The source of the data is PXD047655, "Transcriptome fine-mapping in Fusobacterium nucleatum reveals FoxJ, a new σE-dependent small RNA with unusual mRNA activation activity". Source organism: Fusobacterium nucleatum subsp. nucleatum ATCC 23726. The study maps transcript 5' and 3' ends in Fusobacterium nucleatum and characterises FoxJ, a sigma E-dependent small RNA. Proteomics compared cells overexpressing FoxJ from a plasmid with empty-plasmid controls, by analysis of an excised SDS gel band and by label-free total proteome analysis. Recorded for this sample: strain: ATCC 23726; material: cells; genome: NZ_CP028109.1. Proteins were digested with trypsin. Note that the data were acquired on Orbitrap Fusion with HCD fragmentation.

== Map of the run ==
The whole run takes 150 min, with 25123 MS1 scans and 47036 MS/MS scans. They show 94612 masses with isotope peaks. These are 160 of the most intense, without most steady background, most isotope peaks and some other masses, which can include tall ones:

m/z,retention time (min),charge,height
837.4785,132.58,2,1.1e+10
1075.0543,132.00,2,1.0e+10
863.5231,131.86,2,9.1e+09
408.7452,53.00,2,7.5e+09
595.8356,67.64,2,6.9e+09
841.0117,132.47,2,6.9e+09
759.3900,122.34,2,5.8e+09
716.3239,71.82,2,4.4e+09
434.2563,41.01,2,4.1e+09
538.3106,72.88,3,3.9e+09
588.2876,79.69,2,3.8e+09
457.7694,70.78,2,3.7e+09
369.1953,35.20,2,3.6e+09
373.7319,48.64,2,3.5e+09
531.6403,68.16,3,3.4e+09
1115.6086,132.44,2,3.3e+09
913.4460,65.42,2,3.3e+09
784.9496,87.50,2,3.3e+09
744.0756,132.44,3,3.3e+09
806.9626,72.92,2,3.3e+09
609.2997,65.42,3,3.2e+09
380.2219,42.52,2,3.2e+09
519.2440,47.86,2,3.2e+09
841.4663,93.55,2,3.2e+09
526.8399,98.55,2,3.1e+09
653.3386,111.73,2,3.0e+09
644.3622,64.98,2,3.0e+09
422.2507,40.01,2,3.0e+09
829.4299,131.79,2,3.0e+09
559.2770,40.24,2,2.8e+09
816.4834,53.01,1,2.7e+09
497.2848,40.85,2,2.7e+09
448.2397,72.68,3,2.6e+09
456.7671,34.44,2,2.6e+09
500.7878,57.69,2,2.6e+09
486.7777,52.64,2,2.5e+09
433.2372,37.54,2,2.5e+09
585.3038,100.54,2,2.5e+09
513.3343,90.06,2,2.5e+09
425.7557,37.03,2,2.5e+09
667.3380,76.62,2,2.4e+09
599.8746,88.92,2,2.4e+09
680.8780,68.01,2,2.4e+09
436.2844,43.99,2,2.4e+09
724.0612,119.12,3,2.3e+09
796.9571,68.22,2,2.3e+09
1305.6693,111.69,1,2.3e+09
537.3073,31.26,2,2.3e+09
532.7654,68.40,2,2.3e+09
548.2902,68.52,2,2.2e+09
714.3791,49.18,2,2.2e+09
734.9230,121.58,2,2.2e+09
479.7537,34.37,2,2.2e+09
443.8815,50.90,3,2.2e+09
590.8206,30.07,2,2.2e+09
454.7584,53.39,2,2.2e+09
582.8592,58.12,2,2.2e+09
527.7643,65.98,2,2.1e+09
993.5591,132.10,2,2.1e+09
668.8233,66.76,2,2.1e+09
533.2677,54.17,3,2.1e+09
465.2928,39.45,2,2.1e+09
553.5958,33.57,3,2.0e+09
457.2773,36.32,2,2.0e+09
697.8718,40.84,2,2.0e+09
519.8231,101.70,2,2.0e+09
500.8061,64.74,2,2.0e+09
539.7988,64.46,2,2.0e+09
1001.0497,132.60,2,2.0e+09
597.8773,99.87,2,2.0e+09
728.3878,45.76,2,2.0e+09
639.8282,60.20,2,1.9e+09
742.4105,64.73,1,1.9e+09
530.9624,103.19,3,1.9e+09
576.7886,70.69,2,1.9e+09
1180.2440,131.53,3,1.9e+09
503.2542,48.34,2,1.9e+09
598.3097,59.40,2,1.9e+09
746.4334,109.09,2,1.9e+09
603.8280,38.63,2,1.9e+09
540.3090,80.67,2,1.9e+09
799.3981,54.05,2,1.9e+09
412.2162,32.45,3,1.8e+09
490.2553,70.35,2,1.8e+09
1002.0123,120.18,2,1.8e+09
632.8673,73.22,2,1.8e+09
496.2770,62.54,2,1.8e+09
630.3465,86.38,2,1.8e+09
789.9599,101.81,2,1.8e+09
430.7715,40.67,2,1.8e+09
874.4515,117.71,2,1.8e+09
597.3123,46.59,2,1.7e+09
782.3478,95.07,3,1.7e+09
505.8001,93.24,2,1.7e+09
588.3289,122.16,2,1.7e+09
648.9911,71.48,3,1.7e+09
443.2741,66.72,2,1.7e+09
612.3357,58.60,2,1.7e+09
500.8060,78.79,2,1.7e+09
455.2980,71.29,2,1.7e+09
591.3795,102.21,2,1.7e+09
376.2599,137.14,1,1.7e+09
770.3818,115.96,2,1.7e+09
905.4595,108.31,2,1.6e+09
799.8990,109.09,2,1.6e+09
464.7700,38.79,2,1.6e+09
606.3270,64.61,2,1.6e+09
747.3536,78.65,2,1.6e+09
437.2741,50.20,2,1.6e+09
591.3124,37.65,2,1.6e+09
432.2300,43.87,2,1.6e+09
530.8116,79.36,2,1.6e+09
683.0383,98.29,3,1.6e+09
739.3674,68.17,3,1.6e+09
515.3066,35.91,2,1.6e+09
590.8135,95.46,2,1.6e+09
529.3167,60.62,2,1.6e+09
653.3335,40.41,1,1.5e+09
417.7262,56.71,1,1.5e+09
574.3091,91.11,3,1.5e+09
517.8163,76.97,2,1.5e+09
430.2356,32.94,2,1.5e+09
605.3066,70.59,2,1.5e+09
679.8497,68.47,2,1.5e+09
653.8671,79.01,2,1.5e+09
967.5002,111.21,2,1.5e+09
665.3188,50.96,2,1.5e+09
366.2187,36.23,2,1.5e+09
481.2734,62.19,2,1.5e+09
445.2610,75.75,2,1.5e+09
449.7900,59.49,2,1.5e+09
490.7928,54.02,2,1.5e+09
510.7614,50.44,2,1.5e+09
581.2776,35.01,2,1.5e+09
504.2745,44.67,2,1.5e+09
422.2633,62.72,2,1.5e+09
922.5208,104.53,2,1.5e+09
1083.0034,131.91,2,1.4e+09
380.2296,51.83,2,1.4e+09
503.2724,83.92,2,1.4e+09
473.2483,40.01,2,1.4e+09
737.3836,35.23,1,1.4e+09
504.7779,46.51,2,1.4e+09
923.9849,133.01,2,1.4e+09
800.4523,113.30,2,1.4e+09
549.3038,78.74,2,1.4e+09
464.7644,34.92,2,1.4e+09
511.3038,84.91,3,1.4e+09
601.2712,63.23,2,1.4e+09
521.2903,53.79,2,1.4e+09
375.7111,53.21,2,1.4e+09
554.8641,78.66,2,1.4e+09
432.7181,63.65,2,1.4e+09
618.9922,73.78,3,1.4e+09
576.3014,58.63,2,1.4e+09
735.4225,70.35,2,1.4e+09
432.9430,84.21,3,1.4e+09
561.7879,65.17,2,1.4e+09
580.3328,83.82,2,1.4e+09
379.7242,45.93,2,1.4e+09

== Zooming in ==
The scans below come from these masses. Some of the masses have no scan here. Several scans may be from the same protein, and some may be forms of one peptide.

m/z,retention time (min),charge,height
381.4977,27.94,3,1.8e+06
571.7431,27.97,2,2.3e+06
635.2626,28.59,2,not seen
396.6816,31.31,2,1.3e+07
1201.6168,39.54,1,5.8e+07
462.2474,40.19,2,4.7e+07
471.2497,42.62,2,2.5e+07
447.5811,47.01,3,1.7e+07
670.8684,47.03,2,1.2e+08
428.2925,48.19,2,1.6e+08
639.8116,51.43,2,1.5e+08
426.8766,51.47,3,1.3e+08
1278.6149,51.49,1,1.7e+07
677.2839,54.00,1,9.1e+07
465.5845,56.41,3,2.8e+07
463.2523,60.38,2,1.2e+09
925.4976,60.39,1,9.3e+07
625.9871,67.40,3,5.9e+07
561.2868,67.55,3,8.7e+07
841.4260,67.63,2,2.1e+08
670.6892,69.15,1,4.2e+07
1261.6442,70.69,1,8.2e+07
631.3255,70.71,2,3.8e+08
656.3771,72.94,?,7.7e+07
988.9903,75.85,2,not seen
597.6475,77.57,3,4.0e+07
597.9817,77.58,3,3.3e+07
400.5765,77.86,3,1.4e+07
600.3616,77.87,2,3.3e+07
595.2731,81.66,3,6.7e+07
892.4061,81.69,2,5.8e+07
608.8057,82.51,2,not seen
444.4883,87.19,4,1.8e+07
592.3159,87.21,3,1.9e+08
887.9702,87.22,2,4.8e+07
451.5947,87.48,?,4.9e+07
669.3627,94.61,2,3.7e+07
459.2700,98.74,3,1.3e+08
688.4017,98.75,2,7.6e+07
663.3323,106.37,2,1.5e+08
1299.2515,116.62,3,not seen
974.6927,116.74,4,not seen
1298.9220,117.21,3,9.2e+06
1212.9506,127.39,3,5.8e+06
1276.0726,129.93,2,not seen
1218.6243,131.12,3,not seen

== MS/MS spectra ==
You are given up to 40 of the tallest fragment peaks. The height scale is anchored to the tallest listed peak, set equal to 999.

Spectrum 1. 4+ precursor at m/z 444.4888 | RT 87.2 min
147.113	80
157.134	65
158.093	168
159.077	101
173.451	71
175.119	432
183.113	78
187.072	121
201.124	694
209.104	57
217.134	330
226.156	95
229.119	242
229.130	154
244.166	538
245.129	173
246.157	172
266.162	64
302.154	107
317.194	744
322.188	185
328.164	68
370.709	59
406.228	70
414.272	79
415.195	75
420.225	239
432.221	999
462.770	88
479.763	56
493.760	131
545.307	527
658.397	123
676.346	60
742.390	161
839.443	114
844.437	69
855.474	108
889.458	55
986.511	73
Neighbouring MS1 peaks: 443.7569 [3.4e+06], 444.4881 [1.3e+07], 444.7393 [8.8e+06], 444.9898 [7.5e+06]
Shortlist:
1. IAHKYEIPFMLDAAR, probability 0.99
From: Beta-eliminating lyase (tnaA, D5RF17)
Peak assignments:
157.13  a2
158.09  y1-NH3
159.08  internal DA-CO
175.12  y1
187.07  internal DA
201.12  internal LD-CO
209.10  internal AH
217.13  b4-NH3++
229.12  internal LD
229.13  y2-NH3
245.13  internal PF
246.16  y2
266.16  internal HK
317.19  y3
322.19  b3
415.20  y4-NH3
432.22  y4
545.31  y5
676.35  y6
742.39  b6
855.47  b7

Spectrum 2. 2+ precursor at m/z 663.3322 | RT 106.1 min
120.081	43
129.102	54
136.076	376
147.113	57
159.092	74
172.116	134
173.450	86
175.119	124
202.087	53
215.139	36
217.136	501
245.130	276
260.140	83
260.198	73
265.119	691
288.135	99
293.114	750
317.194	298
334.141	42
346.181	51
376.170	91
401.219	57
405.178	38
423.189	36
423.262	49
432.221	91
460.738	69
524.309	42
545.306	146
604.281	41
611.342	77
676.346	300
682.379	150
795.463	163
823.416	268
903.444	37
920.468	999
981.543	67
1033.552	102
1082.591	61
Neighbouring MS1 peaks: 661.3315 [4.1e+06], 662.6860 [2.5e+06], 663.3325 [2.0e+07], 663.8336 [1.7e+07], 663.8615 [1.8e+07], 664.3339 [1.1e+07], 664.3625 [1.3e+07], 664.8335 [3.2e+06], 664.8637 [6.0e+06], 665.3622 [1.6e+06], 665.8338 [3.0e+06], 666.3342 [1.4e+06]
Compared with scan 1, this peptide measures about 449.28 Da lighter. Shared peaks include scan 1's y1, y3, y4, y5 and y6. Shifted by that mass: that scan's b6 to 293.11 (b2 here).
Shortlist:
1. YEIPFMLDAAR, probability 0.99
From: Beta-eliminating lyase (tnaA, D5RF17)
Peak assignments:
120.08  immonium F
136.08  immonium Y
175.12  y1
245.13  internal PF
265.12  a2
293.11  b2
317.19  y3
376.17  internal PFM
432.22  y4
460.74  y8++
545.31  y5
604.28  internal PFMLD
676.35  y6
823.42  y7
903.44  y8-NH3
920.47  y8
1033.55  y9

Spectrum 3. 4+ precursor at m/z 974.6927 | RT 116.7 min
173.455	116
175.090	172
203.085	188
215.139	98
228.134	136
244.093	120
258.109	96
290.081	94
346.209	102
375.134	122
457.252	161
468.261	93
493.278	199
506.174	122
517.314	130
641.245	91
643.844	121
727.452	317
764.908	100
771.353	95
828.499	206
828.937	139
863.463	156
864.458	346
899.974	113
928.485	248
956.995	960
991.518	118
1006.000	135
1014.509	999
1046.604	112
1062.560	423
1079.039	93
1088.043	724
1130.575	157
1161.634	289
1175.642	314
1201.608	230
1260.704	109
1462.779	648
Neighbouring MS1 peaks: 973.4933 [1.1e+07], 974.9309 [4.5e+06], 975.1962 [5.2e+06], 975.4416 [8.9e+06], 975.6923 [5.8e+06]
Shortlist:
1. MMNEMYLC[+57.0215]EYEGGLFN[+0.9840]GGAAQLERPNAFLMPQGR, probability 0.90
From: Beta-eliminating lyase (tnaA, D5RF17)
Peak assignments:
228.13  internal GGL
244.09  internal NE
290.08  internal C[+57.0215]E
375.13  internal MNE
457.25  y4
506.17  b4
643.84  y11++
764.91  y13++
828.94  y14++
864.46  y15++
899.97  y16++
928.49  y17++
957.00  y18++
1006.00  y19-NH3++
1014.51  y19++
1079.04  y20-H2O++
1088.04  y20++
1130.58  y10
1201.61  y23++

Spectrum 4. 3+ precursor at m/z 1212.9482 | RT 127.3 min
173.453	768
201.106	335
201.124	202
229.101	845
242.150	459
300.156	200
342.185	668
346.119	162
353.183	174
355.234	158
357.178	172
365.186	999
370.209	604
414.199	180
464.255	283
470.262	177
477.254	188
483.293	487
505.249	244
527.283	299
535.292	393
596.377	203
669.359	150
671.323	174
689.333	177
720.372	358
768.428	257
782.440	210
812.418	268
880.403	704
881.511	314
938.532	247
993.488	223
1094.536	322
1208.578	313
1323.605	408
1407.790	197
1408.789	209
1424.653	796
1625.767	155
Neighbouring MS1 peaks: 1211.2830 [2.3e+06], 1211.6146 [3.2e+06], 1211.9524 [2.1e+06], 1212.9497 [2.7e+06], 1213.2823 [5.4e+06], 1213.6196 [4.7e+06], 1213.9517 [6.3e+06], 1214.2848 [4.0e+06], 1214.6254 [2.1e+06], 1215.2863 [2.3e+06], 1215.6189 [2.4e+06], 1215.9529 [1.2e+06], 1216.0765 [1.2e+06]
Shortlist:
1. LQQLIDAVGIENIPMIYTTVTN[+0.9840]NTIC[+57.0215]GQAVSMK, probability 0.95
From: Beta-eliminating lyase (tnaA, D5RF17)
Peak assignments:
201.11  internal PM-CO
201.12  internal TV
229.10  internal PM
242.15  b2
300.16  internal IDA
342.19  internal IPM
346.12  internal C[+57.0215]GQ
353.18  b3-NH3
355.23  internal QLI
357.18  internal IEN
365.19  y3
370.21  b3
414.20  internal GIEN
464.26  y4
470.26  internal QLID
483.29  b4
505.25  internal PMIY
535.29  y5
596.38  b5
720.37  y7
782.44  b7
880.40  y8
881.51  b8
938.53  b9
993.49  y9
1094.54  y10
1208.58  y11
1323.61  y12
1407.79  b13
1408.79  b13 13C
1424.65  y13

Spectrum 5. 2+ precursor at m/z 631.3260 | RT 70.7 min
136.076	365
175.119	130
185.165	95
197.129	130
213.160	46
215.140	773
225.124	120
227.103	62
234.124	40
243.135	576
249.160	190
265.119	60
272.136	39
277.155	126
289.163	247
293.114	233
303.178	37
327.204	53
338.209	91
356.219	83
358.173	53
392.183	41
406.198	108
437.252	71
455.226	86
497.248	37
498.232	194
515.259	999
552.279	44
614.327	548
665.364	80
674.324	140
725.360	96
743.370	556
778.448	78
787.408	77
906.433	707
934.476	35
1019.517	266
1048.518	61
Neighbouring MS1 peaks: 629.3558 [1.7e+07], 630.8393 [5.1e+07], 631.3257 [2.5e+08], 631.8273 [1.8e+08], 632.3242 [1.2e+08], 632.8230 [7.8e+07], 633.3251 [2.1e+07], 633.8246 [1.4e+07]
Shortlist:
1. ELLYEVPEGGR, probability 0.99
From: Beta-eliminating lyase (tnaA, D5RF17)
Peak assignments:
136.08  immonium Y
175.12  y1
197.13  internal VP
215.14  a2
225.12  b2-H2O
227.10  internal PE
243.14  b2
249.16  internal LY-CO
265.12  internal YE-CO
272.14  y3-NH3
277.16  internal LY
289.16  y3
293.11  internal YE
338.21  b3-H2O
356.22  b3
392.18  internal YEV
406.20  internal LYE
497.25  y5-H2O
498.23  y5-NH3
515.26  y5
614.33  y6
725.36  y7-H2O
743.37  y7
906.43  y8
1019.52  y9
Likely interfering peptide: NNQEIIDYVR (2+), giving y3 437.25, y4 552.28, y5 665.36, y6 778.45

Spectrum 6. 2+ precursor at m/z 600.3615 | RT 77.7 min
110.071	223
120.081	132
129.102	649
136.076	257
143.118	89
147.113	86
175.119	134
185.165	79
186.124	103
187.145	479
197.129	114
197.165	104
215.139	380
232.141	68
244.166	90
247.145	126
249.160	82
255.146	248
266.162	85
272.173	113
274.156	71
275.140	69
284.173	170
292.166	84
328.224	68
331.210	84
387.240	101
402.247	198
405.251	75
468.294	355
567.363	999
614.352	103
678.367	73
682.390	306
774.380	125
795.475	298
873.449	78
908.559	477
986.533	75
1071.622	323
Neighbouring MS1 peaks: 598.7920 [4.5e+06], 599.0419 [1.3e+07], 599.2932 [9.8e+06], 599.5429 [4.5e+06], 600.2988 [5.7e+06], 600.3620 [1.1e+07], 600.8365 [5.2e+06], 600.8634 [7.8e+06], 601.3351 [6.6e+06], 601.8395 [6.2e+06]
Shortlist:
1. KYLLDVPVPR, probability 0.99
From: Beta-eliminating lyase (tnaA, D5RF17)
Peak assignments:
136.08  immonium Y
175.12  y1
197.13  internal VP
255.15  y2-NH3
272.17  y2
274.16  b2-H2O
275.14  b2-NH3
292.17  b2
387.24  b3-H2O
405.25  b3
468.29  y4
567.36  y5
682.39  y6
795.48  y7
908.56  y8
1071.62  y9

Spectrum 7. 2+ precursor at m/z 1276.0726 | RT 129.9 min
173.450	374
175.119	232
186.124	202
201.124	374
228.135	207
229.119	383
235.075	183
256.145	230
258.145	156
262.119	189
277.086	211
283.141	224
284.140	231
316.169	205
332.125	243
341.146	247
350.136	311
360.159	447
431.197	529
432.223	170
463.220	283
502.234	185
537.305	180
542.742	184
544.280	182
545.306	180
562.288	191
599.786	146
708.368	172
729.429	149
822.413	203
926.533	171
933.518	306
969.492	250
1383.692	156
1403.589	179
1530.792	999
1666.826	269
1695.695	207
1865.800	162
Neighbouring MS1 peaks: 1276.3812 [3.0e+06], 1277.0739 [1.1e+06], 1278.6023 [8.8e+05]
Shortlist:
1. DIMALAAGLYEC[+57.0215]C[+57.0215]NFNYLQER, probability 0.99
From: Beta-eliminating lyase (tnaA, D5RF17)
Peak assignments:
175.12  y1
201.12  a2
229.12  b2
316.17  internal IMA
360.16  b3
431.20  b4
432.22  y3
463.22  internal GLYE
544.28  b5
545.31  y4
708.37  y5
822.41  y6
1403.59  y10
1695.70  y12
1865.80  y14

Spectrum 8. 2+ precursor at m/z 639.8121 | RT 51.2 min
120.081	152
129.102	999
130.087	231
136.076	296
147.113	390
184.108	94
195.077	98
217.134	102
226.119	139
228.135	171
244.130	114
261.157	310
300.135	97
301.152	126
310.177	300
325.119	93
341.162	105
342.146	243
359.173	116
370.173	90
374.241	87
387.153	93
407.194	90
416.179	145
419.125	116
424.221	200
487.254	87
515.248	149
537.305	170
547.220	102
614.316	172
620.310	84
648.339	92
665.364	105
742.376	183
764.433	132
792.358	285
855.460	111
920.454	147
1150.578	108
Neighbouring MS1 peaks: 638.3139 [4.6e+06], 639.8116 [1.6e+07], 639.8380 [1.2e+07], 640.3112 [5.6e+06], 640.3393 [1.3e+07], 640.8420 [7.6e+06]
Shortlist:
1. NPFKGDMDINK, probability 0.99
From: Beta-eliminating lyase (tnaA, D5RF17)
Peak assignments:
120.08  immonium F
129.10  y1-H2O
130.09  y1-NH3
147.11  y1
184.11  a2
195.08  b2-NH3
244.13  y2-NH3
261.16  y2
341.16  b3-H2O
342.15  b3-NH3
359.17  b3
374.24  y3
419.13  internal GDMD
620.31  y5
792.36  y7
920.45  y8
Likely interfering peptide: KGDDVVQLNYK (2+), giving b3 301.15, y2 310.18, b4 416.18, y3 424.22, b5 515.25, y4 537.31, b6 614.32, y5 665.36, b7 742.38, y6 764.43, b8 855.46, y10 1150.58

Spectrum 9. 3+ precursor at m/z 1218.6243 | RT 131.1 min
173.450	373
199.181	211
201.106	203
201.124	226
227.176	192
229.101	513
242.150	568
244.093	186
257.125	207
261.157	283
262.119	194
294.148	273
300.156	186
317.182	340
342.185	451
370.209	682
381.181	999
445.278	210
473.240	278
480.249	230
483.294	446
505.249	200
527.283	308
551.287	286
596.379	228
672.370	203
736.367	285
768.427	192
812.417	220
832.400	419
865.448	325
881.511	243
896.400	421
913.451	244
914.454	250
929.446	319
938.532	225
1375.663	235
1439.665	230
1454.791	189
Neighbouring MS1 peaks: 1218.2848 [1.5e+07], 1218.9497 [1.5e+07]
Shortlist:
1. LQQLIDAVGIENIPMIYTTVTNNTIC[+57.0215]GQAVSM[+15.9949]K via the M+2 peak, probability 0.70
2. LQQLIDAVGVENIPMIYTTITNNTIC[+57.0215]GQAVSM[+15.9949]K via the M+2 peak, probability 0.15
3. something unlisted, probability 0.15
Different peptides fit this precursor.
From: Beta-eliminating lyase (tnaA, D5RF17), if the peptide is right
Peak assignments for the first candidate:
199.18  internal LI-CO
201.11  internal PM-CO
201.12  internal TV
227.18  internal LI
229.10  internal PM
242.15  b2
244.09  internal EN
257.13  internal QQ
294.15  y2
300.16  internal IDA
317.18  y3-CH4SO
342.19  internal IPM
370.21  b3
381.18  y3
480.25  y4
483.29  b4
505.25  y9++
551.29  y5
596.38  b5
672.37  y7-CH4SO
736.37  y7
832.40  y8-CH4SO
881.51  b8
896.40  y8
938.53  b9
1375.66  y13-CH4SO
1439.67  y13

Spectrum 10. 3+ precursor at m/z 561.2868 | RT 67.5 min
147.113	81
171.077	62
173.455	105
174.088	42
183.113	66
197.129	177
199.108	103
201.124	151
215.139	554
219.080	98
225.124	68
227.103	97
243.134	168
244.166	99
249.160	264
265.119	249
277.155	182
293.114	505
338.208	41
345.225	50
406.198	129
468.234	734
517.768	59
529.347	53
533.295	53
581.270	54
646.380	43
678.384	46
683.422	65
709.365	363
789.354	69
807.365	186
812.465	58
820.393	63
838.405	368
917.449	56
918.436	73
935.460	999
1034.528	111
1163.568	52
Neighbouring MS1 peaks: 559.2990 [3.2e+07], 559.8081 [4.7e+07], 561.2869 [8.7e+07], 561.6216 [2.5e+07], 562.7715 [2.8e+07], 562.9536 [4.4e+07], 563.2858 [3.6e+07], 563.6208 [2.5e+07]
Relative to scan 5, the neutral mass is about 420.20 Da heavier. The peaks in common include scan 5's b2. Moved by the same mass: that scan's y3 to 709.37 (y6 here), y5 to 935.46 (y8 here), y6 to 1034.53 (y9 here), y7 to 1163.57 (y10 here).
Shortlist:
1. ELLYEVPEGGRYEK, probability 0.99
From: Beta-eliminating lyase (tnaA, D5RF17)
Peak assignments:
147.11  y1
197.13  internal VP
199.11  internal PE-CO
215.14  a2
225.12  b2-H2O
227.10  internal PE
243.13  b2
249.16  internal LY-CO
265.12  internal YE-CO
277.16  internal LY
293.11  internal YE
338.21  b3-H2O
406.20  internal LYE
468.23  y8++
517.77  y9++
709.37  y6
820.39  y7-H2O
838.41  y7
917.45  y8-H2O
918.44  y8-NH3
935.46  y8
1034.53  y9
1163.57  y10

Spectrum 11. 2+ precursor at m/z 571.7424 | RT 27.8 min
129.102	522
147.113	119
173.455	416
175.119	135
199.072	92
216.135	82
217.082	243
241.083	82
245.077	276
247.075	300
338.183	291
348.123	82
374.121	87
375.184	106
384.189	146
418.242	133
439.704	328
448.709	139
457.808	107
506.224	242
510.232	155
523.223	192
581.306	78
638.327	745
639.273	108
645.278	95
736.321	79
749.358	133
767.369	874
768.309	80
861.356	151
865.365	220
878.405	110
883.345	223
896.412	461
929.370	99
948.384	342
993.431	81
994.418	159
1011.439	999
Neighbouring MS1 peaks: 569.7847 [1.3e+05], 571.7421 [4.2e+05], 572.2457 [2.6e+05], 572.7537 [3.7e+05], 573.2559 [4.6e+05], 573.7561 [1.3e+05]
Shortlist:
1. MN[+0.9840]EEGYRDK, probability 0.99
From: Beta-eliminating lyase (tnaA, D5RF17)
Peak assignments:
129.10  y1-H2O
147.11  y1
217.08  internal N[+0.9840]E-CO
245.08  internal N[+0.9840]E
247.08  b2
348.12  a3
374.12  internal N[+0.9840]EE
375.18  y6-H2O++
384.19  y6++
418.24  y3
439.70  y7-H2O++
448.71  y7++
506.22  y8++
581.31  y4
638.33  y5
749.36  y6-H2O
767.37  y6
878.41  y7-H2O
896.41  y7
993.43  y8-H2O
994.42  y8-NH3
1011.44  y8

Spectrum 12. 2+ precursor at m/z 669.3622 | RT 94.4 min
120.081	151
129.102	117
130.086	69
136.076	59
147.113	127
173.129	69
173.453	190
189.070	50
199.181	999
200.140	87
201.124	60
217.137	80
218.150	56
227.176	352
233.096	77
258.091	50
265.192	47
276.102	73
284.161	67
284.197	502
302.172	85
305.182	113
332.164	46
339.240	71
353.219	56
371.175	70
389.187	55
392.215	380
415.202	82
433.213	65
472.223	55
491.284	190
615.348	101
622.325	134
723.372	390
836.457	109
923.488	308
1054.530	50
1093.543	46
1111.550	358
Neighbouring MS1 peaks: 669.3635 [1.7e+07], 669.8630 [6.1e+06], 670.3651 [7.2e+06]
Shortlist:
1. LLGMSITMVSSAK, probability 0.99
From: Large ribosomal subunit protein uL5 (rplE, Q8RIG8)
Peak assignments:
129.10  y1-H2O
130.09  y1-NH3
147.11  y1
189.07  internal GM
199.18  a2
200.14  y2-H2O
201.12  y2-NH3
218.15  y2
227.18  b2
233.10  internal TM
258.09  internal GMS-H2O
276.10  internal GMS
284.16  internal SIT-H2O
284.20  b3
302.17  internal SIT
305.18  y3
332.16  internal MSI
389.19  internal LGMS
392.22  y4
433.21  internal MSIT
491.28  y5
622.33  y6
723.37  y7
836.46  y8
923.49  y9
1054.53  y10
1093.54  y11-H2O
1111.55  y11

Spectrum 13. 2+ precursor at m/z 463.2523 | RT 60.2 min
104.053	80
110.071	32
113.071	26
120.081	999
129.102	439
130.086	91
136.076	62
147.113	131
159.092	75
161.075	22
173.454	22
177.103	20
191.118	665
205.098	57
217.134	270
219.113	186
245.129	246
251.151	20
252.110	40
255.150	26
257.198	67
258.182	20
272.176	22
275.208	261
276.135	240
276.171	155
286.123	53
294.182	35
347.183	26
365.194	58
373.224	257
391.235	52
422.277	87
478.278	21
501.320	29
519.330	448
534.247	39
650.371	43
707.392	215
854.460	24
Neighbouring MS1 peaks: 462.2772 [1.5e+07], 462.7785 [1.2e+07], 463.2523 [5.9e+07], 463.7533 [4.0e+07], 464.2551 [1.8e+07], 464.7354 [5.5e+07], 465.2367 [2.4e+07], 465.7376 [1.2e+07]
Shortlist:
1. AFGMPFKK, probability 0.99
From: Large ribosomal subunit protein uL5 (rplE, Q8RIG8)
Peak assignments:
104.05  immonium M
120.08  immonium F
129.10  y1-H2O
130.09  y1-NH3
147.11  y1
177.10  internal FG-CO
191.12  a2
205.10  internal FG
217.13  internal PF-CO
219.11  b2
245.13  internal PF
257.20  y2-H2O
258.18  y2-NH3
275.21  y2
276.14  b3
276.17  internal FK
286.12  internal GMP
373.22  internal PFK
422.28  y3
501.32  y4-H2O
519.33  y4
650.37  y5
707.39  y6
854.46  y7

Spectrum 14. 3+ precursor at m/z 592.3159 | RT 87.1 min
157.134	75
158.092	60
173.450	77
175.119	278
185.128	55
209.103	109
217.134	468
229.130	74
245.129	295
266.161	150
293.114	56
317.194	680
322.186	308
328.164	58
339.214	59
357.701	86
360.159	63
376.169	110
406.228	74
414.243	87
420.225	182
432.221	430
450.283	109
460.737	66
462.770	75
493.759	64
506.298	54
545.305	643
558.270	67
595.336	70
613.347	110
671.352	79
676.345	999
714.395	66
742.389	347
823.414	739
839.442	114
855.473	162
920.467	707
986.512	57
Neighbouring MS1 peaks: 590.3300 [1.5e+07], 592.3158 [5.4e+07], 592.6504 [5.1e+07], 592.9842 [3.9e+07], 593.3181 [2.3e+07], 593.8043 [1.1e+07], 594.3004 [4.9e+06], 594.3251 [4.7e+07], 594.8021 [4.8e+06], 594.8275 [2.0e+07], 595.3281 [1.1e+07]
The same neutral mass as scan 1, in a different charge state and at about the same time. Shared peaks include scan 1's b3, b6, b7, y1, y3, y4, y5 and y6.
Shortlist:
1. IAHKYEIPFMLDAAR, probability 0.99
From: Beta-eliminating lyase (tnaA, D5RF17)
Peak assignments:
157.13  a2
158.09  y1-NH3
175.12  y1
185.13  b2
209.10  internal AH
217.13  b4-NH3++
229.13  y2-NH3
245.13  internal PF
266.16  internal HK
293.11  internal YE
317.19  y3
322.19  b3
360.16  internal MLD
376.17  internal PFM
432.22  y4
450.28  b4
460.74  y8++
545.31  y5
558.27  internal HKYE
595.34  b5-H2O
613.35  b5
676.35  y6
714.40  a6
742.39  b6
823.41  y7
855.47  b7
920.47  y8

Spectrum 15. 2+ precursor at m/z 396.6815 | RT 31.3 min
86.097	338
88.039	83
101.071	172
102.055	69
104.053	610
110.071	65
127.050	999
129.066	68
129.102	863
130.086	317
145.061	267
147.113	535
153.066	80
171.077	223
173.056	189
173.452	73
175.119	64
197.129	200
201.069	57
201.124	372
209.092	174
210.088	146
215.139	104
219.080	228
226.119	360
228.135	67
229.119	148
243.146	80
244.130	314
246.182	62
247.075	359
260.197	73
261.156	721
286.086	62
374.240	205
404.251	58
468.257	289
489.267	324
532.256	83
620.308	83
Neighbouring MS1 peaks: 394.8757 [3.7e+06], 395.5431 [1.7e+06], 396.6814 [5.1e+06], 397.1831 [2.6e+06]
Against scan 8, this peptide measures about 486.26 Da lighter. Shared peaks include scan 8's y1, y2, y3 and y5.
Shortlist:
1. GDMDINK, probability 0.99
From: Beta-eliminating lyase (tnaA, D5RF17)
Peak assignments:
86.10  immonium L/I
88.04  immonium D
104.05  immonium M
129.10  y1-H2O
130.09  y1-NH3
145.06  a2
147.11  y1
173.06  b2
201.12  internal DI-CO
219.08  internal DM-CO
228.14  internal IN
229.12  internal DI
243.15  y2-H2O
244.13  y2-NH3
247.08  internal DM
261.16  y2
286.09  b3-H2O
374.24  y3
489.27  y4
620.31  y5

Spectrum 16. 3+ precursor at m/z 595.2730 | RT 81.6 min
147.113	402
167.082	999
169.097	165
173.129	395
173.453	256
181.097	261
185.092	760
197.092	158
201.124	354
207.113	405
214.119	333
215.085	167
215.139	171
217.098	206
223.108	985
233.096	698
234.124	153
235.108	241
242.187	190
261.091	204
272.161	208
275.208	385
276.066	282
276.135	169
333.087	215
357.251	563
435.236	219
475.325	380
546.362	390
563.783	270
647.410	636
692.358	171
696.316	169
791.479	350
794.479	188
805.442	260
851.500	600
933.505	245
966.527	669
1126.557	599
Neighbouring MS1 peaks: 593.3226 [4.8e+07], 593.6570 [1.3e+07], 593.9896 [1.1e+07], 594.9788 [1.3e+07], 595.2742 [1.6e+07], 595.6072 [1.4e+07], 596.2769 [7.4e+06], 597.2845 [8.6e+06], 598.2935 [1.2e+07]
Shortlist:
1. EMFSYC[+57.0215]DGFTASLKK, probability 0.99
From: Beta-eliminating lyase (tnaA, D5RF17)
Peak assignments:
147.11  y1
233.10  a2
261.09  b2
272.16  internal ASL
275.21  y2
333.09  internal C[+57.0215]DG
475.33  y4
546.36  y5
563.78  y10++
647.41  y6
794.48  y7
851.50  y8
966.53  y9
1126.56  y10

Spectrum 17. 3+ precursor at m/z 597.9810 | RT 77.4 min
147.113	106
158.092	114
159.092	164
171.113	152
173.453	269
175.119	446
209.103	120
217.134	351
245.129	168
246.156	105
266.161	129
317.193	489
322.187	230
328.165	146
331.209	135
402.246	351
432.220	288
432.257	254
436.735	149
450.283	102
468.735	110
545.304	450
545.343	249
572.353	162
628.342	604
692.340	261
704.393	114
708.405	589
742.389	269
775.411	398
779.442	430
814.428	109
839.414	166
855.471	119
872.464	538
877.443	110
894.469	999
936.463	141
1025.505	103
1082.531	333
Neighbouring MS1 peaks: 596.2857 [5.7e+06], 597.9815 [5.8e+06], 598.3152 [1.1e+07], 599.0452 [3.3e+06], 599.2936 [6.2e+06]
Shortlist:
1. IAHKYEIPFM[+15.9949]LDAAR via the M+1 peak, probability 0.99
From: Beta-eliminating lyase (tnaA, D5RF17)
Peak assignments:
158.09  y1-NH3
175.12  y1
217.13  b4-NH3++
246.16  y2
317.19  y3
322.19  b3
432.22  y4
436.74  y8-CH4SO++
450.28  b4
468.74  y8++
545.30  y5
628.34  y6-CH4SO
692.34  y6
742.39  b6
775.41  y7-CH4SO
839.41  y7
855.47  b7
872.46  y8-CH4SO
936.46  y8

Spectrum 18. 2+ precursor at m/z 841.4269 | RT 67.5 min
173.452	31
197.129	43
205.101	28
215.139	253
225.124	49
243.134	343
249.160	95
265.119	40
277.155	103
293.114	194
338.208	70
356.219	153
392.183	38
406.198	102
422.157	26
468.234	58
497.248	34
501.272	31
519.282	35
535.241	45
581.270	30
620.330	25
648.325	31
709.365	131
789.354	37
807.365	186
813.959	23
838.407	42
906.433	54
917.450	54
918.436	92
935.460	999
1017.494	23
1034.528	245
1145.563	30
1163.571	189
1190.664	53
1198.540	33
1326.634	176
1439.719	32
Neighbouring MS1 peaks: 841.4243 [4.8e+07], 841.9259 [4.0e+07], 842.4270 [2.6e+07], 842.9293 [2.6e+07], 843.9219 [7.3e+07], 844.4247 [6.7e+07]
Same neutral mass as scan 10, at another charge and at about the same time. The peaks in common include scan 10's b2, y6, y7, y8, y8++, y9 and y10.
Shortlist:
1. ELLYEVPEGGRYEK, probability 0.99
From: Beta-eliminating lyase (tnaA, D5RF17)
Peak assignments:
197.13  internal VP
215.14  a2
225.12  b2-H2O
243.13  b2
249.16  internal LY-CO
265.12  internal YE-CO
277.16  internal LY
293.11  internal YE
338.21  b3-H2O
356.22  b3
392.18  internal YEV
406.20  internal LYE
468.23  y8++
497.25  internal PEGGR
501.27  b4-H2O
519.28  b4
620.33  a5
648.33  b5
709.37  y6
838.41  y7
917.45  y8-H2O
918.44  y8-NH3
935.46  y8
1017.49  y9-NH3
1034.53  y9
1145.56  y10-H2O
1163.57  y10
1326.63  y11
1439.72  y12

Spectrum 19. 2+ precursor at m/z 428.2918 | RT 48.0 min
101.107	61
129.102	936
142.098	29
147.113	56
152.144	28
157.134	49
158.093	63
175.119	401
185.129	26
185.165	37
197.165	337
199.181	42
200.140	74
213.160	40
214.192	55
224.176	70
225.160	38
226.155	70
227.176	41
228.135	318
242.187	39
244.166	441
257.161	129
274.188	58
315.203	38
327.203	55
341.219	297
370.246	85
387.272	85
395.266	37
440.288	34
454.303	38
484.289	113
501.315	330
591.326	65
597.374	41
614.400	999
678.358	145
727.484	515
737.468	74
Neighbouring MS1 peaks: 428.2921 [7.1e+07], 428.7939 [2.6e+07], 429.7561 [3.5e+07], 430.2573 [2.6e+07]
Shortlist:
1. KIINLVR, probability 0.99
From: Beta-eliminating lyase (tnaA, D5RF17)
Peak assignments:
101.11  a1
158.09  y1-NH3
175.12  y1
185.17  internal LV-CO
199.18  internal II-CO
200.14  internal IN-CO
213.16  internal LV
214.19  a2
224.18  b2-H2O
225.16  b2-NH3
226.16  b4-H2O++
227.18  internal II
228.14  internal IN
242.19  b2
257.16  y2-NH3
274.19  y2
327.20  internal NLV
341.22  internal IIN
370.25  y3-NH3
387.27  y3
440.29  internal INLV
454.30  internal IINL
484.29  y4-NH3
501.32  y4
597.37  y5-NH3
614.40  y5
727.48  y6

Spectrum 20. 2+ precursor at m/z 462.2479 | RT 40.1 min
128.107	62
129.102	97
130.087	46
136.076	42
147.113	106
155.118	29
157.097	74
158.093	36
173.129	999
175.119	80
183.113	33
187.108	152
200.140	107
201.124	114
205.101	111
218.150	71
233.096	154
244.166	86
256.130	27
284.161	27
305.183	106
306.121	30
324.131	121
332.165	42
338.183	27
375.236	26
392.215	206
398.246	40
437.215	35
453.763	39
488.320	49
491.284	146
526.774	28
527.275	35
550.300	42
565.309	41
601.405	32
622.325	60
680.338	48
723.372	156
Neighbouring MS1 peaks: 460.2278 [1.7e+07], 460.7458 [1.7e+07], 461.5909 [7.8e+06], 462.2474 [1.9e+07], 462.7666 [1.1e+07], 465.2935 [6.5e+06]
Against scan 12, the neutral mass is about 414.23 Da lighter. Recurring here: that scan's y1, y2, y3, y4, y5, y6 and y7.
Shortlist:
1. SITMVSSAK, probability 0.99
From: Large ribosomal subunit protein uL5 (rplE, Q8RIG8)
Peak assignments:
129.10  y1-H2O
130.09  y1-NH3
147.11  y1
173.13  a2
183.11  b2-H2O
187.11  internal VS
200.14  y2-H2O
201.12  b2
205.10  internal TM-CO
218.15  y2
233.10  internal TM
284.16  b3-H2O
305.18  y3
332.17  internal TMV
392.22  y4
491.28  y5
622.33  y6
723.37  y7

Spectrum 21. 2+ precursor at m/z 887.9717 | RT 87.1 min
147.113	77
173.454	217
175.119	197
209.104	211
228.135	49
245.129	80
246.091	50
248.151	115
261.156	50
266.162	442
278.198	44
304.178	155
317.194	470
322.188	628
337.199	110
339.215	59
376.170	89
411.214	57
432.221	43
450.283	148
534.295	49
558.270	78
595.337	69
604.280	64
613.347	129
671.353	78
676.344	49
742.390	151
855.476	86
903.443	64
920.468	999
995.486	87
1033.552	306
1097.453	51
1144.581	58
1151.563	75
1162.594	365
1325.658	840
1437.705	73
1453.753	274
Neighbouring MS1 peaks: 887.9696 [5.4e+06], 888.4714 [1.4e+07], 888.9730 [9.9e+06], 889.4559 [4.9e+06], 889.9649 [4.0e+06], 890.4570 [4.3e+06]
Same neutral mass as scan 1, at another charge and at about the same time. The peaks in common include scan 1's b3, b6, b7, y1, y3, y4 and y6.
Shortlist:
1. IAHKYEIPFMLDAAR, probability 0.99
From: Beta-eliminating lyase (tnaA, D5RF17)
Peak assignments:
175.12  y1
209.10  internal AH
245.13  internal PF
266.16  internal HK
304.18  b3-H2O
317.19  y3
322.19  b3
337.20  internal AHK
376.17  internal PFM
432.22  y4
450.28  b4
534.30  internal KYEI
558.27  internal HKYE
595.34  b5-H2O
604.28  internal PFMLD
613.35  b5
676.34  y6
742.39  b6
855.48  b7
903.44  y8-NH3
920.47  y8
1033.55  y9
1144.58  y10-H2O
1162.59  y10
1325.66  y11
1453.75  y12

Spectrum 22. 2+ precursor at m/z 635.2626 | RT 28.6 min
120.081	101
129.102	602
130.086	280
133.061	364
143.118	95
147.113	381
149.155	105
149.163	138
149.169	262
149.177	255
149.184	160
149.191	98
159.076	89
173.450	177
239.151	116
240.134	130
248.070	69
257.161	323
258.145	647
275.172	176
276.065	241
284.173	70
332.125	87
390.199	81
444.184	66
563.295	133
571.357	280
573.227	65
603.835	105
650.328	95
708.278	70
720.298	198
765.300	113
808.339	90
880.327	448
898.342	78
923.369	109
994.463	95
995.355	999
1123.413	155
Shortlist:
1. DC[+57.0215]FERGDN[+0.9840]QK, probability 0.98
From: Beta-eliminating lyase (tnaA, D5RF17)
Peak assignments:
120.08  immonium F
129.10  y1-H2O
130.09  y1-NH3
147.11  y1
248.07  a2
257.16  y2-H2O
258.15  y2-NH3
275.17  y2
276.07  b2
390.20  y3
444.18  internal RGDN[+0.9840]
708.28  b5
765.30  b6
880.33  b7
994.46  y8
995.36  b8
1123.41  b9

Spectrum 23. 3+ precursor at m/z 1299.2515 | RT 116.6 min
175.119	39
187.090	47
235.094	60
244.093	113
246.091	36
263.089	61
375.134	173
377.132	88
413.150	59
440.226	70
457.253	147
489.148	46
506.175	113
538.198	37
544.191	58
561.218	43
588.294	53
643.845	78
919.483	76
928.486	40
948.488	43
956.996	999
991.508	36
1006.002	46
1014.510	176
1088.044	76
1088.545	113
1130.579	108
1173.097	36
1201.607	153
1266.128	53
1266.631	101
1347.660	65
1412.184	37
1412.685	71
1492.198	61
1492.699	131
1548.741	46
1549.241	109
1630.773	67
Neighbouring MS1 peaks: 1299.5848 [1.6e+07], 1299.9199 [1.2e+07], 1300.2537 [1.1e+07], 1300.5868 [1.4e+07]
The same neutral mass as scan 3, at another charge and at about the same time. Shared peaks include that scan's y4, y10, y11++, y17++, y18++, y19++, y20++ and y23++.
Shortlist:
1. MMNEMYLC[+57.0215]EYEGGLFN[+0.9840]GGAAQLERPNAFLMPQGR, probability 0.99
From: Beta-eliminating lyase (tnaA, D5RF17)
Peak assignments:
175.12  y1
235.09  a2
244.09  internal NE
246.09  internal MN
263.09  b2
375.13  internal MNE
377.13  b3
440.23  y4-NH3
457.25  y4
489.15  b4-NH3
506.18  b4
538.20  internal NEMY
588.29  y5
643.85  y11++
919.48  y8
928.49  y17++
948.49  y18-NH3++
957.00  y18++
1006.00  y19-NH3++
1014.51  y19++
1088.04  y20++
1088.55  y20++ 13C
1130.58  y10
1173.10  y22++
1201.61  y23++
1266.13  y24++
1266.63  y24++ 13C
1347.66  y25++
1412.18  y26++
1412.69  y26++ 13C
1492.20  y27++
1492.70  y27++ 13C
1548.74  y28++
1549.24  y28++ 13C

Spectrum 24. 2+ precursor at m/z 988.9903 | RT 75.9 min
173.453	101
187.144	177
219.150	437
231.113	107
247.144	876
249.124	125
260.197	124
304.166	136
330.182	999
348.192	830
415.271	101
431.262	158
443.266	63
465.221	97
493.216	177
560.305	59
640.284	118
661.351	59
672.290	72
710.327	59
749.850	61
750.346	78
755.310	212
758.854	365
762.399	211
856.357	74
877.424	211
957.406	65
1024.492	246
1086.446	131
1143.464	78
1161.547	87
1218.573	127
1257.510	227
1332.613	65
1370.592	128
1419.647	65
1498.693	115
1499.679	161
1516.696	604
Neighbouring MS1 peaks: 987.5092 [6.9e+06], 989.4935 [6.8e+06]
Shortlist:
1. VFTIPSNGHFDTTEGNIK, probability 0.99
From: Beta-eliminating lyase (tnaA, D5RF17)
Peak assignments:
219.15  a2
231.11  internal FT-H2O
247.14  b2
249.12  internal FT
260.20  y2
330.18  b3-H2O
348.19  b3
431.26  y4
443.27  b4-H2O
493.22  internal PSNGH
560.31  y5
640.28  internal PSNGHF
661.35  y6
710.33  y13++
749.85  y14-H2O++
750.35  y14-NH3++
758.85  y14++
762.40  y7
877.42  y8
1024.49  y9
1161.55  y10
1218.57  y11
1332.61  y12
1419.65  y13
1498.69  y14-H2O
1499.68  y14-NH3
1516.70  y14

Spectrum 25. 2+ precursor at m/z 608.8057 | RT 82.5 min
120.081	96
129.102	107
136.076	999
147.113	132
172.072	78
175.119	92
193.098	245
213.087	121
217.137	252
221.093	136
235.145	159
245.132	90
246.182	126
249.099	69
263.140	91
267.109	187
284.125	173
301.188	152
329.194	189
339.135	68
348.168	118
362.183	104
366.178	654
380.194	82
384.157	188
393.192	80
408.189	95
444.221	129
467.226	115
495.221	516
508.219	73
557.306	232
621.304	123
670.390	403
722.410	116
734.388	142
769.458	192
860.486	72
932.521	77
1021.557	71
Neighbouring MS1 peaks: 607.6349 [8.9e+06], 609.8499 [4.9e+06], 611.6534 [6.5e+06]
Shortlist:
1. GYYVLLDAM[+15.9949]R, probability 0.99
From: Beta-eliminating lyase (tnaA, D5RF17)
Peak assignments:
136.08  immonium Y
175.12  y1
193.10  a2
221.09  b2
329.19  y3-CH4SO
384.16  b3
393.19  y3
444.22  y4-CH4SO
508.22  y4
557.31  y5-CH4SO
621.30  y5
670.39  y6-CH4SO
734.39  y6
769.46  y7-CH4SO
932.52  y8-CH4SO

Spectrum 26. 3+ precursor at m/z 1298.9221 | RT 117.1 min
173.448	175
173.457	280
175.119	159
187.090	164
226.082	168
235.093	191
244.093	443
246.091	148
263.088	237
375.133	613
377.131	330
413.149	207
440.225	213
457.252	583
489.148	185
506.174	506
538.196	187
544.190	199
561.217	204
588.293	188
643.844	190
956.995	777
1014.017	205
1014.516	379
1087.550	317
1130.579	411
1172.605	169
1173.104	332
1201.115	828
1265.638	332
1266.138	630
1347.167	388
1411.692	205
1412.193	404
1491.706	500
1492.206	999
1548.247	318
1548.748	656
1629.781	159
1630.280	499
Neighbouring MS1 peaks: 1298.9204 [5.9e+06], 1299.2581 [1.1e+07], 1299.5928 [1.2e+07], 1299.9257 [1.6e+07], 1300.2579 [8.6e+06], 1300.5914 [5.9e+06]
Relative to scan 23, the neutral mass is about 0.99 Da lighter. Recurring here: that scan's b3, b4, y1, y4, y5, y10, y11++ and y18++. Moved by the same mass, divided by the ion's charge: that scan's y19++ to 1014.02, y20++ to 1087.55, y22++ to 1172.61, y23++ to 1201.12, y24++ to 1265.64.
Shortlist:
1. MMNEMYLC[+57.0215]EYEGGLFNGGAAQLERPNAFLMPQGR, probability 0.99
From: Beta-eliminating lyase (tnaA, D5RF17)
Peak assignments:
175.12  y1
226.08  internal NE-H2O
235.09  a2
244.09  internal NE
246.09  internal MN
263.09  b2
375.13  internal MNE
377.13  b3
440.23  y4-NH3
457.25  y4
489.15  b4-NH3
506.17  b4
538.20  internal NEMY
588.29  y5
643.84  y11++
957.00  y18++
1014.02  y19++
1014.52  y19++ 13C
1087.55  y20++
1130.58  y10
1172.61  y22++
1173.10  y22++ 13C
1201.12  y23++
1265.64  y24++
1266.14  y24++ 13C
1347.17  y25++
1411.69  y26++
1412.19  y26++ 13C
1491.71  y27++
1492.21  y27++ 13C
1548.25  y28++
1548.75  y28++ 13C
1629.78  y29++
1630.28  y29++ 13C

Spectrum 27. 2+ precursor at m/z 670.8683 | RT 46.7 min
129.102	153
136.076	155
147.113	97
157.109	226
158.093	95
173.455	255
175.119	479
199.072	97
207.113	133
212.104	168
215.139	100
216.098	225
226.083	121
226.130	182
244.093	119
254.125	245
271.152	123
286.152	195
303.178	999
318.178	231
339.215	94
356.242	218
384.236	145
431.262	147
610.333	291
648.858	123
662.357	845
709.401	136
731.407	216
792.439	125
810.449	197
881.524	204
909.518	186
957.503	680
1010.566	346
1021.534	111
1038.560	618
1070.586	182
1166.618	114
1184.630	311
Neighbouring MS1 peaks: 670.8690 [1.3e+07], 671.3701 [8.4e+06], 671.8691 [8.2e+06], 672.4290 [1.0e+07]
Shortlist:
1. RNIPEVTVEQR, probability 0.99
From: Beta-eliminating lyase (tnaA, D5RF17)
Peak assignments:
157.11  y1-H2O
158.09  y1-NH3
175.12  y1
254.13  b2-NH3
271.15  b2
286.15  y2-NH3
303.18  y2
356.24  a3
384.24  b3
610.33  b5
662.36  parent-NH3++
709.40  b6
731.41  y6
792.44  b7-H2O
810.45  b7
881.52  a8
909.52  b8
957.50  y8
1010.57  a9
1021.53  b9-NH3
1038.56  b9
1070.59  y9
1166.62  b10
1184.63  y10

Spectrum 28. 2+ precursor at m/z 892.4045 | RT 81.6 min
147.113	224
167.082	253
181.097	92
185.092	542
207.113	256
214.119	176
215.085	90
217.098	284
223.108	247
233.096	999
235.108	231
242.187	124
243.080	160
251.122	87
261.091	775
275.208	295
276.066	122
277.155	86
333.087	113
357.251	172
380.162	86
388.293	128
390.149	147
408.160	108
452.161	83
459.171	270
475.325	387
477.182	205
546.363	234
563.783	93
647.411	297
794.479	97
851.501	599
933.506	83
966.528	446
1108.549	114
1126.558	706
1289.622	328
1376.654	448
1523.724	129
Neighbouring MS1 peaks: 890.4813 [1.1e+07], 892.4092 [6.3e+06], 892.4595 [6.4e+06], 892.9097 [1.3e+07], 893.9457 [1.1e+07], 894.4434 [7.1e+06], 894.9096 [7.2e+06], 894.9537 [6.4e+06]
Same neutral mass as scan 16, in a different charge state and at about the same time. The peaks in common include scan 16's y4, y5, y6, y7, y8, y9, y10 and y10++.
Shortlist:
1. EMFSYC[+57.0215]DGFTASLKK, probability 0.99
From: Beta-eliminating lyase (tnaA, D5RF17)
Peak assignments:
147.11  y1
207.11  internal FS-CO
217.10  internal FS-H2O
233.10  a2
235.11  internal FS
242.19  internal LK
243.08  b2-H2O
261.09  b2
275.21  y2
276.07  internal C[+57.0215]D
333.09  internal C[+57.0215]DG
380.16  a3
388.29  y3
390.15  b3-H2O
408.16  b3
475.33  y4
477.18  b4-H2O
546.36  y5
563.78  y10++
647.41  y6
794.48  y7
851.50  y8
966.53  y9
1108.55  y10-H2O
1126.56  y10
1289.62  y11
1376.65  y12
1523.72  y13

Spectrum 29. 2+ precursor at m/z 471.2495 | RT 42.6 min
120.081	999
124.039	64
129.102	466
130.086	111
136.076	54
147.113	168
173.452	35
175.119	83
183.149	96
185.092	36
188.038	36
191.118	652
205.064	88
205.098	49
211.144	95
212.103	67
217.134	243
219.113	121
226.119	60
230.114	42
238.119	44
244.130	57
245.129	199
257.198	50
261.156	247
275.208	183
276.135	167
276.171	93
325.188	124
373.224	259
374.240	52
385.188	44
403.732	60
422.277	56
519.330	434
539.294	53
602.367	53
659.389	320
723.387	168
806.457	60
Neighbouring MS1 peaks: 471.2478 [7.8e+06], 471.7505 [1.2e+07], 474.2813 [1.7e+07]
Compared with scan 13, the neutral mass is about 15.99 Da heavier. Recurring here: scan 13's b2, b3, y1, y2, y3 and y4. Shifted by that mass: scan 13's y6 to 723.39.
Shortlist:
1. AFGM[+15.9949]PFKK, probability 0.99
From: Large ribosomal subunit protein uL5 (rplE, Q8RIG8)
Peak assignments:
120.08  immonium F
129.10  y1-H2O
130.09  y1-NH3
147.11  y1
191.12  a2
205.06  internal GM[+15.9949]
205.10  internal FG
217.13  internal PF-CO
219.11  b2
245.13  internal PF
257.20  y2-H2O
275.21  y2
276.14  b3
276.17  internal FK
373.22  internal PFK
422.28  y3
519.33  y4
602.37  y5-CH4SO
659.39  y6-CH4SO
723.39  y6
806.46  y7-CH4SO

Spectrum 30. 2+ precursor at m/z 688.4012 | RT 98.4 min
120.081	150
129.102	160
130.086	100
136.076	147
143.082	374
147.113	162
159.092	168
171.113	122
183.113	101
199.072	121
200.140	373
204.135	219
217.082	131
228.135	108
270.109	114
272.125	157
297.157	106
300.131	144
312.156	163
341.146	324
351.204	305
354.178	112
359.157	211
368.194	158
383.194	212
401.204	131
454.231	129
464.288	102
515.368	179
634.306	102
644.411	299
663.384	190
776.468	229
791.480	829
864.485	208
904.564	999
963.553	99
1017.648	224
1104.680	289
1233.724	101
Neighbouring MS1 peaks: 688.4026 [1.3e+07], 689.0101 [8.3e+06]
Shortlist:
1. AAESILFEIVRK, probability 0.99
From: Beta-eliminating lyase (tnaA, D5RF17)
Peak assignments:
120.08  immonium F
129.10  y1-H2O
130.09  y1-NH3
143.08  b2
147.11  y1
199.07  internal ES-H2O
217.08  internal ES
272.13  b3
341.15  b4-H2O
359.16  b4
401.20  internal AESI
454.23  b5-H2O
515.37  y4
644.41  y5
791.48  y6
904.56  y7
1017.65  y8
1104.68  y9
1233.72  y10

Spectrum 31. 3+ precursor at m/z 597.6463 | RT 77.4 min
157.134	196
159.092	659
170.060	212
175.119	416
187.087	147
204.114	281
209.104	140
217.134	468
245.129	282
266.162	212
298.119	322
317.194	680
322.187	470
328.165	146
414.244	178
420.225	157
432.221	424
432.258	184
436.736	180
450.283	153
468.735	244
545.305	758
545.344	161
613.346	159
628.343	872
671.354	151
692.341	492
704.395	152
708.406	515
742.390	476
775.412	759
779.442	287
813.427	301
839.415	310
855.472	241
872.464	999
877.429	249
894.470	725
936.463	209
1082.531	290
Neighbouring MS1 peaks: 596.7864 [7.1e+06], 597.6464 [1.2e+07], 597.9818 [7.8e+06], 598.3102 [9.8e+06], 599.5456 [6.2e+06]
Compared with scan 21, the neutral mass is about 15.99 Da heavier. The peaks in common include that scan's b3, b4, b5, b6, b7, y1, y3 and y4. Shifted by that mass: scan 21's y6 to 692.34, y8 to 936.46.
Shortlist:
1. IAHKYEIPFM[+15.9949]LDAAR, probability 0.99
From: Beta-eliminating lyase (tnaA, D5RF17)
Peak assignments:
157.13  a2
175.12  y1
209.10  internal AH
217.13  b4-NH3++
245.13  internal PF
266.16  internal HK
317.19  y3
322.19  b3
432.22  y4
436.74  y8-CH4SO++
450.28  b4
468.74  y8++
545.31  y5
613.35  b5
628.34  y6-CH4SO
671.35  b11-H2O++
692.34  y6
742.39  b6
775.41  y7-CH4SO
839.42  y7
855.47  b7
872.46  y8-CH4SO
936.46  y8

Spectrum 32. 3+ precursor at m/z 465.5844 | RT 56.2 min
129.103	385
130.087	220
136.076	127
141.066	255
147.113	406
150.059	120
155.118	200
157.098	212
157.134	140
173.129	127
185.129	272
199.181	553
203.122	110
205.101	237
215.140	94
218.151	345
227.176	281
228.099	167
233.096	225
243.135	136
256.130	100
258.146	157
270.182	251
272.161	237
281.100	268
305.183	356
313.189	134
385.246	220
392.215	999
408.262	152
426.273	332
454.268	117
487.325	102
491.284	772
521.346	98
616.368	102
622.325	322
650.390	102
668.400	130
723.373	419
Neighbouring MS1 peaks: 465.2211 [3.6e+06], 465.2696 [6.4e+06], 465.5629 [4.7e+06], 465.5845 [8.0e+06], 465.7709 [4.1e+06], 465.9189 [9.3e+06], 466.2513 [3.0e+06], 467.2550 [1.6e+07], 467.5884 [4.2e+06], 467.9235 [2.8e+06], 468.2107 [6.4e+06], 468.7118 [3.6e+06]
Shortlist:
1. [+57.0215]-LLGMSITMVSSAK, probability 0.30
2. LLGM[+57.0215]SITMVSSAK, probability 0.30
3. something unlisted, probability 0.40
The peaks do not settle the modification site.
From: Large ribosomal subunit protein uL5 (rplE, Q8RIG8), if the peptide is right
Peak assignments for the first candidate:
129.10  y1-H2O
130.09  y1-NH3
147.11  y1
218.15  y2
305.18  y3
392.22  y4
491.28  y5
622.33  y6
723.37  y7

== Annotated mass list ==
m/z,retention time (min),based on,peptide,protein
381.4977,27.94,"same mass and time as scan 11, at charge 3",MN[+0.9840]EEGYRDK,tnaA
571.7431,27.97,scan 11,MN[+0.9840]EEGYRDK,tnaA
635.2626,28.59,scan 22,DC[+57.0215]FERGDN[+0.9840]QK,tnaA
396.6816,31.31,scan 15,GDMDINK,tnaA
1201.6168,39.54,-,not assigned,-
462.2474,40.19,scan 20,SITMVSSAK,rplE
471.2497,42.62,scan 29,AFGM[+15.9949]PFKK,rplE
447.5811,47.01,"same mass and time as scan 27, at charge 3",RNIPEVTVEQR,tnaA
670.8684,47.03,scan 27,RNIPEVTVEQR,tnaA
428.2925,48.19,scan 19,KIINLVR,tnaA
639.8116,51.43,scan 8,NPFKGDMDINK,tnaA
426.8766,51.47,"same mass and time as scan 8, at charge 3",NPFKGDMDINK,tnaA
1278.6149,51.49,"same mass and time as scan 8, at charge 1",NPFKGDMDINK,tnaA
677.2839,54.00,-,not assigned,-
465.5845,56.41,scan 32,[+57.0215]-LLGMSITMVSSAK (only a guess),"rplE, if the peptide is right"
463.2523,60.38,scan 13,AFGMPFKK,rplE
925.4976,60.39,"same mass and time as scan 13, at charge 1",AFGMPFKK,rplE
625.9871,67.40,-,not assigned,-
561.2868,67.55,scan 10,ELLYEVPEGGRYEK,tnaA
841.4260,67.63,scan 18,ELLYEVPEGGRYEK,tnaA
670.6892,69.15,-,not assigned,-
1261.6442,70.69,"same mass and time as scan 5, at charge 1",ELLYEVPEGGR,tnaA
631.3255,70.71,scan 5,ELLYEVPEGGR,tnaA
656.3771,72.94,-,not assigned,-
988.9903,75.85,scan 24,VFTIPSNGHFDTTEGNIK,tnaA
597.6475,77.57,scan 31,IAHKYEIPFM[+15.9949]LDAAR,tnaA
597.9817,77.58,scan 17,IAHKYEIPFM[+15.9949]LDAAR via the M+1 peak,tnaA
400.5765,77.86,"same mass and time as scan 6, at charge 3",KYLLDVPVPR,tnaA
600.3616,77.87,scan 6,KYLLDVPVPR,tnaA
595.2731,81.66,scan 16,EMFSYC[+57.0215]DGFTASLKK,tnaA
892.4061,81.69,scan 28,EMFSYC[+57.0215]DGFTASLKK,tnaA
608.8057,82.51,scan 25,GYYVLLDAM[+15.9949]R,tnaA
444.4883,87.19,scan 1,IAHKYEIPFMLDAAR,tnaA
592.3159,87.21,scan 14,IAHKYEIPFMLDAAR,tnaA
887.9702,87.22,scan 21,IAHKYEIPFMLDAAR,tnaA
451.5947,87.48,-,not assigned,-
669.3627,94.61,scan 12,LLGMSITMVSSAK,rplE
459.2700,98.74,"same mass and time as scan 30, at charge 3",AAESILFEIVRK,tnaA
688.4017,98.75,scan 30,AAESILFEIVRK,tnaA
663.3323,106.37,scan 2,YEIPFMLDAAR,tnaA
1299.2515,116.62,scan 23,MMNEMYLC[+57.0215]EYEGGLFN[+0.9840]GGAAQLERPNAFLMPQGR,tnaA
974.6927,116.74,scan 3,MMNEMYLC[+57.0215]EYEGGLFN[+0.9840]GGAAQLERPNAFLMPQGR,tnaA
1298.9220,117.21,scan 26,MMNEMYLC[+57.0215]EYEGGLFNGGAAQLERPNAFLMPQGR,tnaA
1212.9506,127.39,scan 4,LQQLIDAVGIENIPMIYTTVTN[+0.9840]NTIC[+57.0215]GQAVSMK,tnaA
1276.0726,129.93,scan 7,DIMALAAGLYEC[+57.0215]C[+57.0215]NFNYLQER,tnaA
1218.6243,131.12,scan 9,LQQLIDAVGIENIPMIYTTVTNNTIC[+57.0215]GQAVSM[+15.9949]K via the M+2 peak (uncertain),"tnaA, if the peptide is right"

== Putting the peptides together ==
- Scans 1, 2, 3, 4, 5, 6, 7, 8, 10, 11, 14, 15, 16, 17, 18, 19, 21, 22, 23, 24, 25, 26, 27, 28, 30 and 31: 18 peptides of Beta-eliminating lyase (tnaA, D5RF17). These scans cover residues 3-12, 19-29, 81-107, 116-161, 171-188, 201-258, 266-280, 290-298, 306-320 and 379-399 of its 545 residues. Scan 9 may belong here too.
- Scans 12, 13, 20 and 29: 3 peptides of Large ribosomal subunit protein uL5 (rplE, Q8RIG8). These scans cover residues 153-165 and 176-183 of its 183 residues. Scan 32 may belong here too.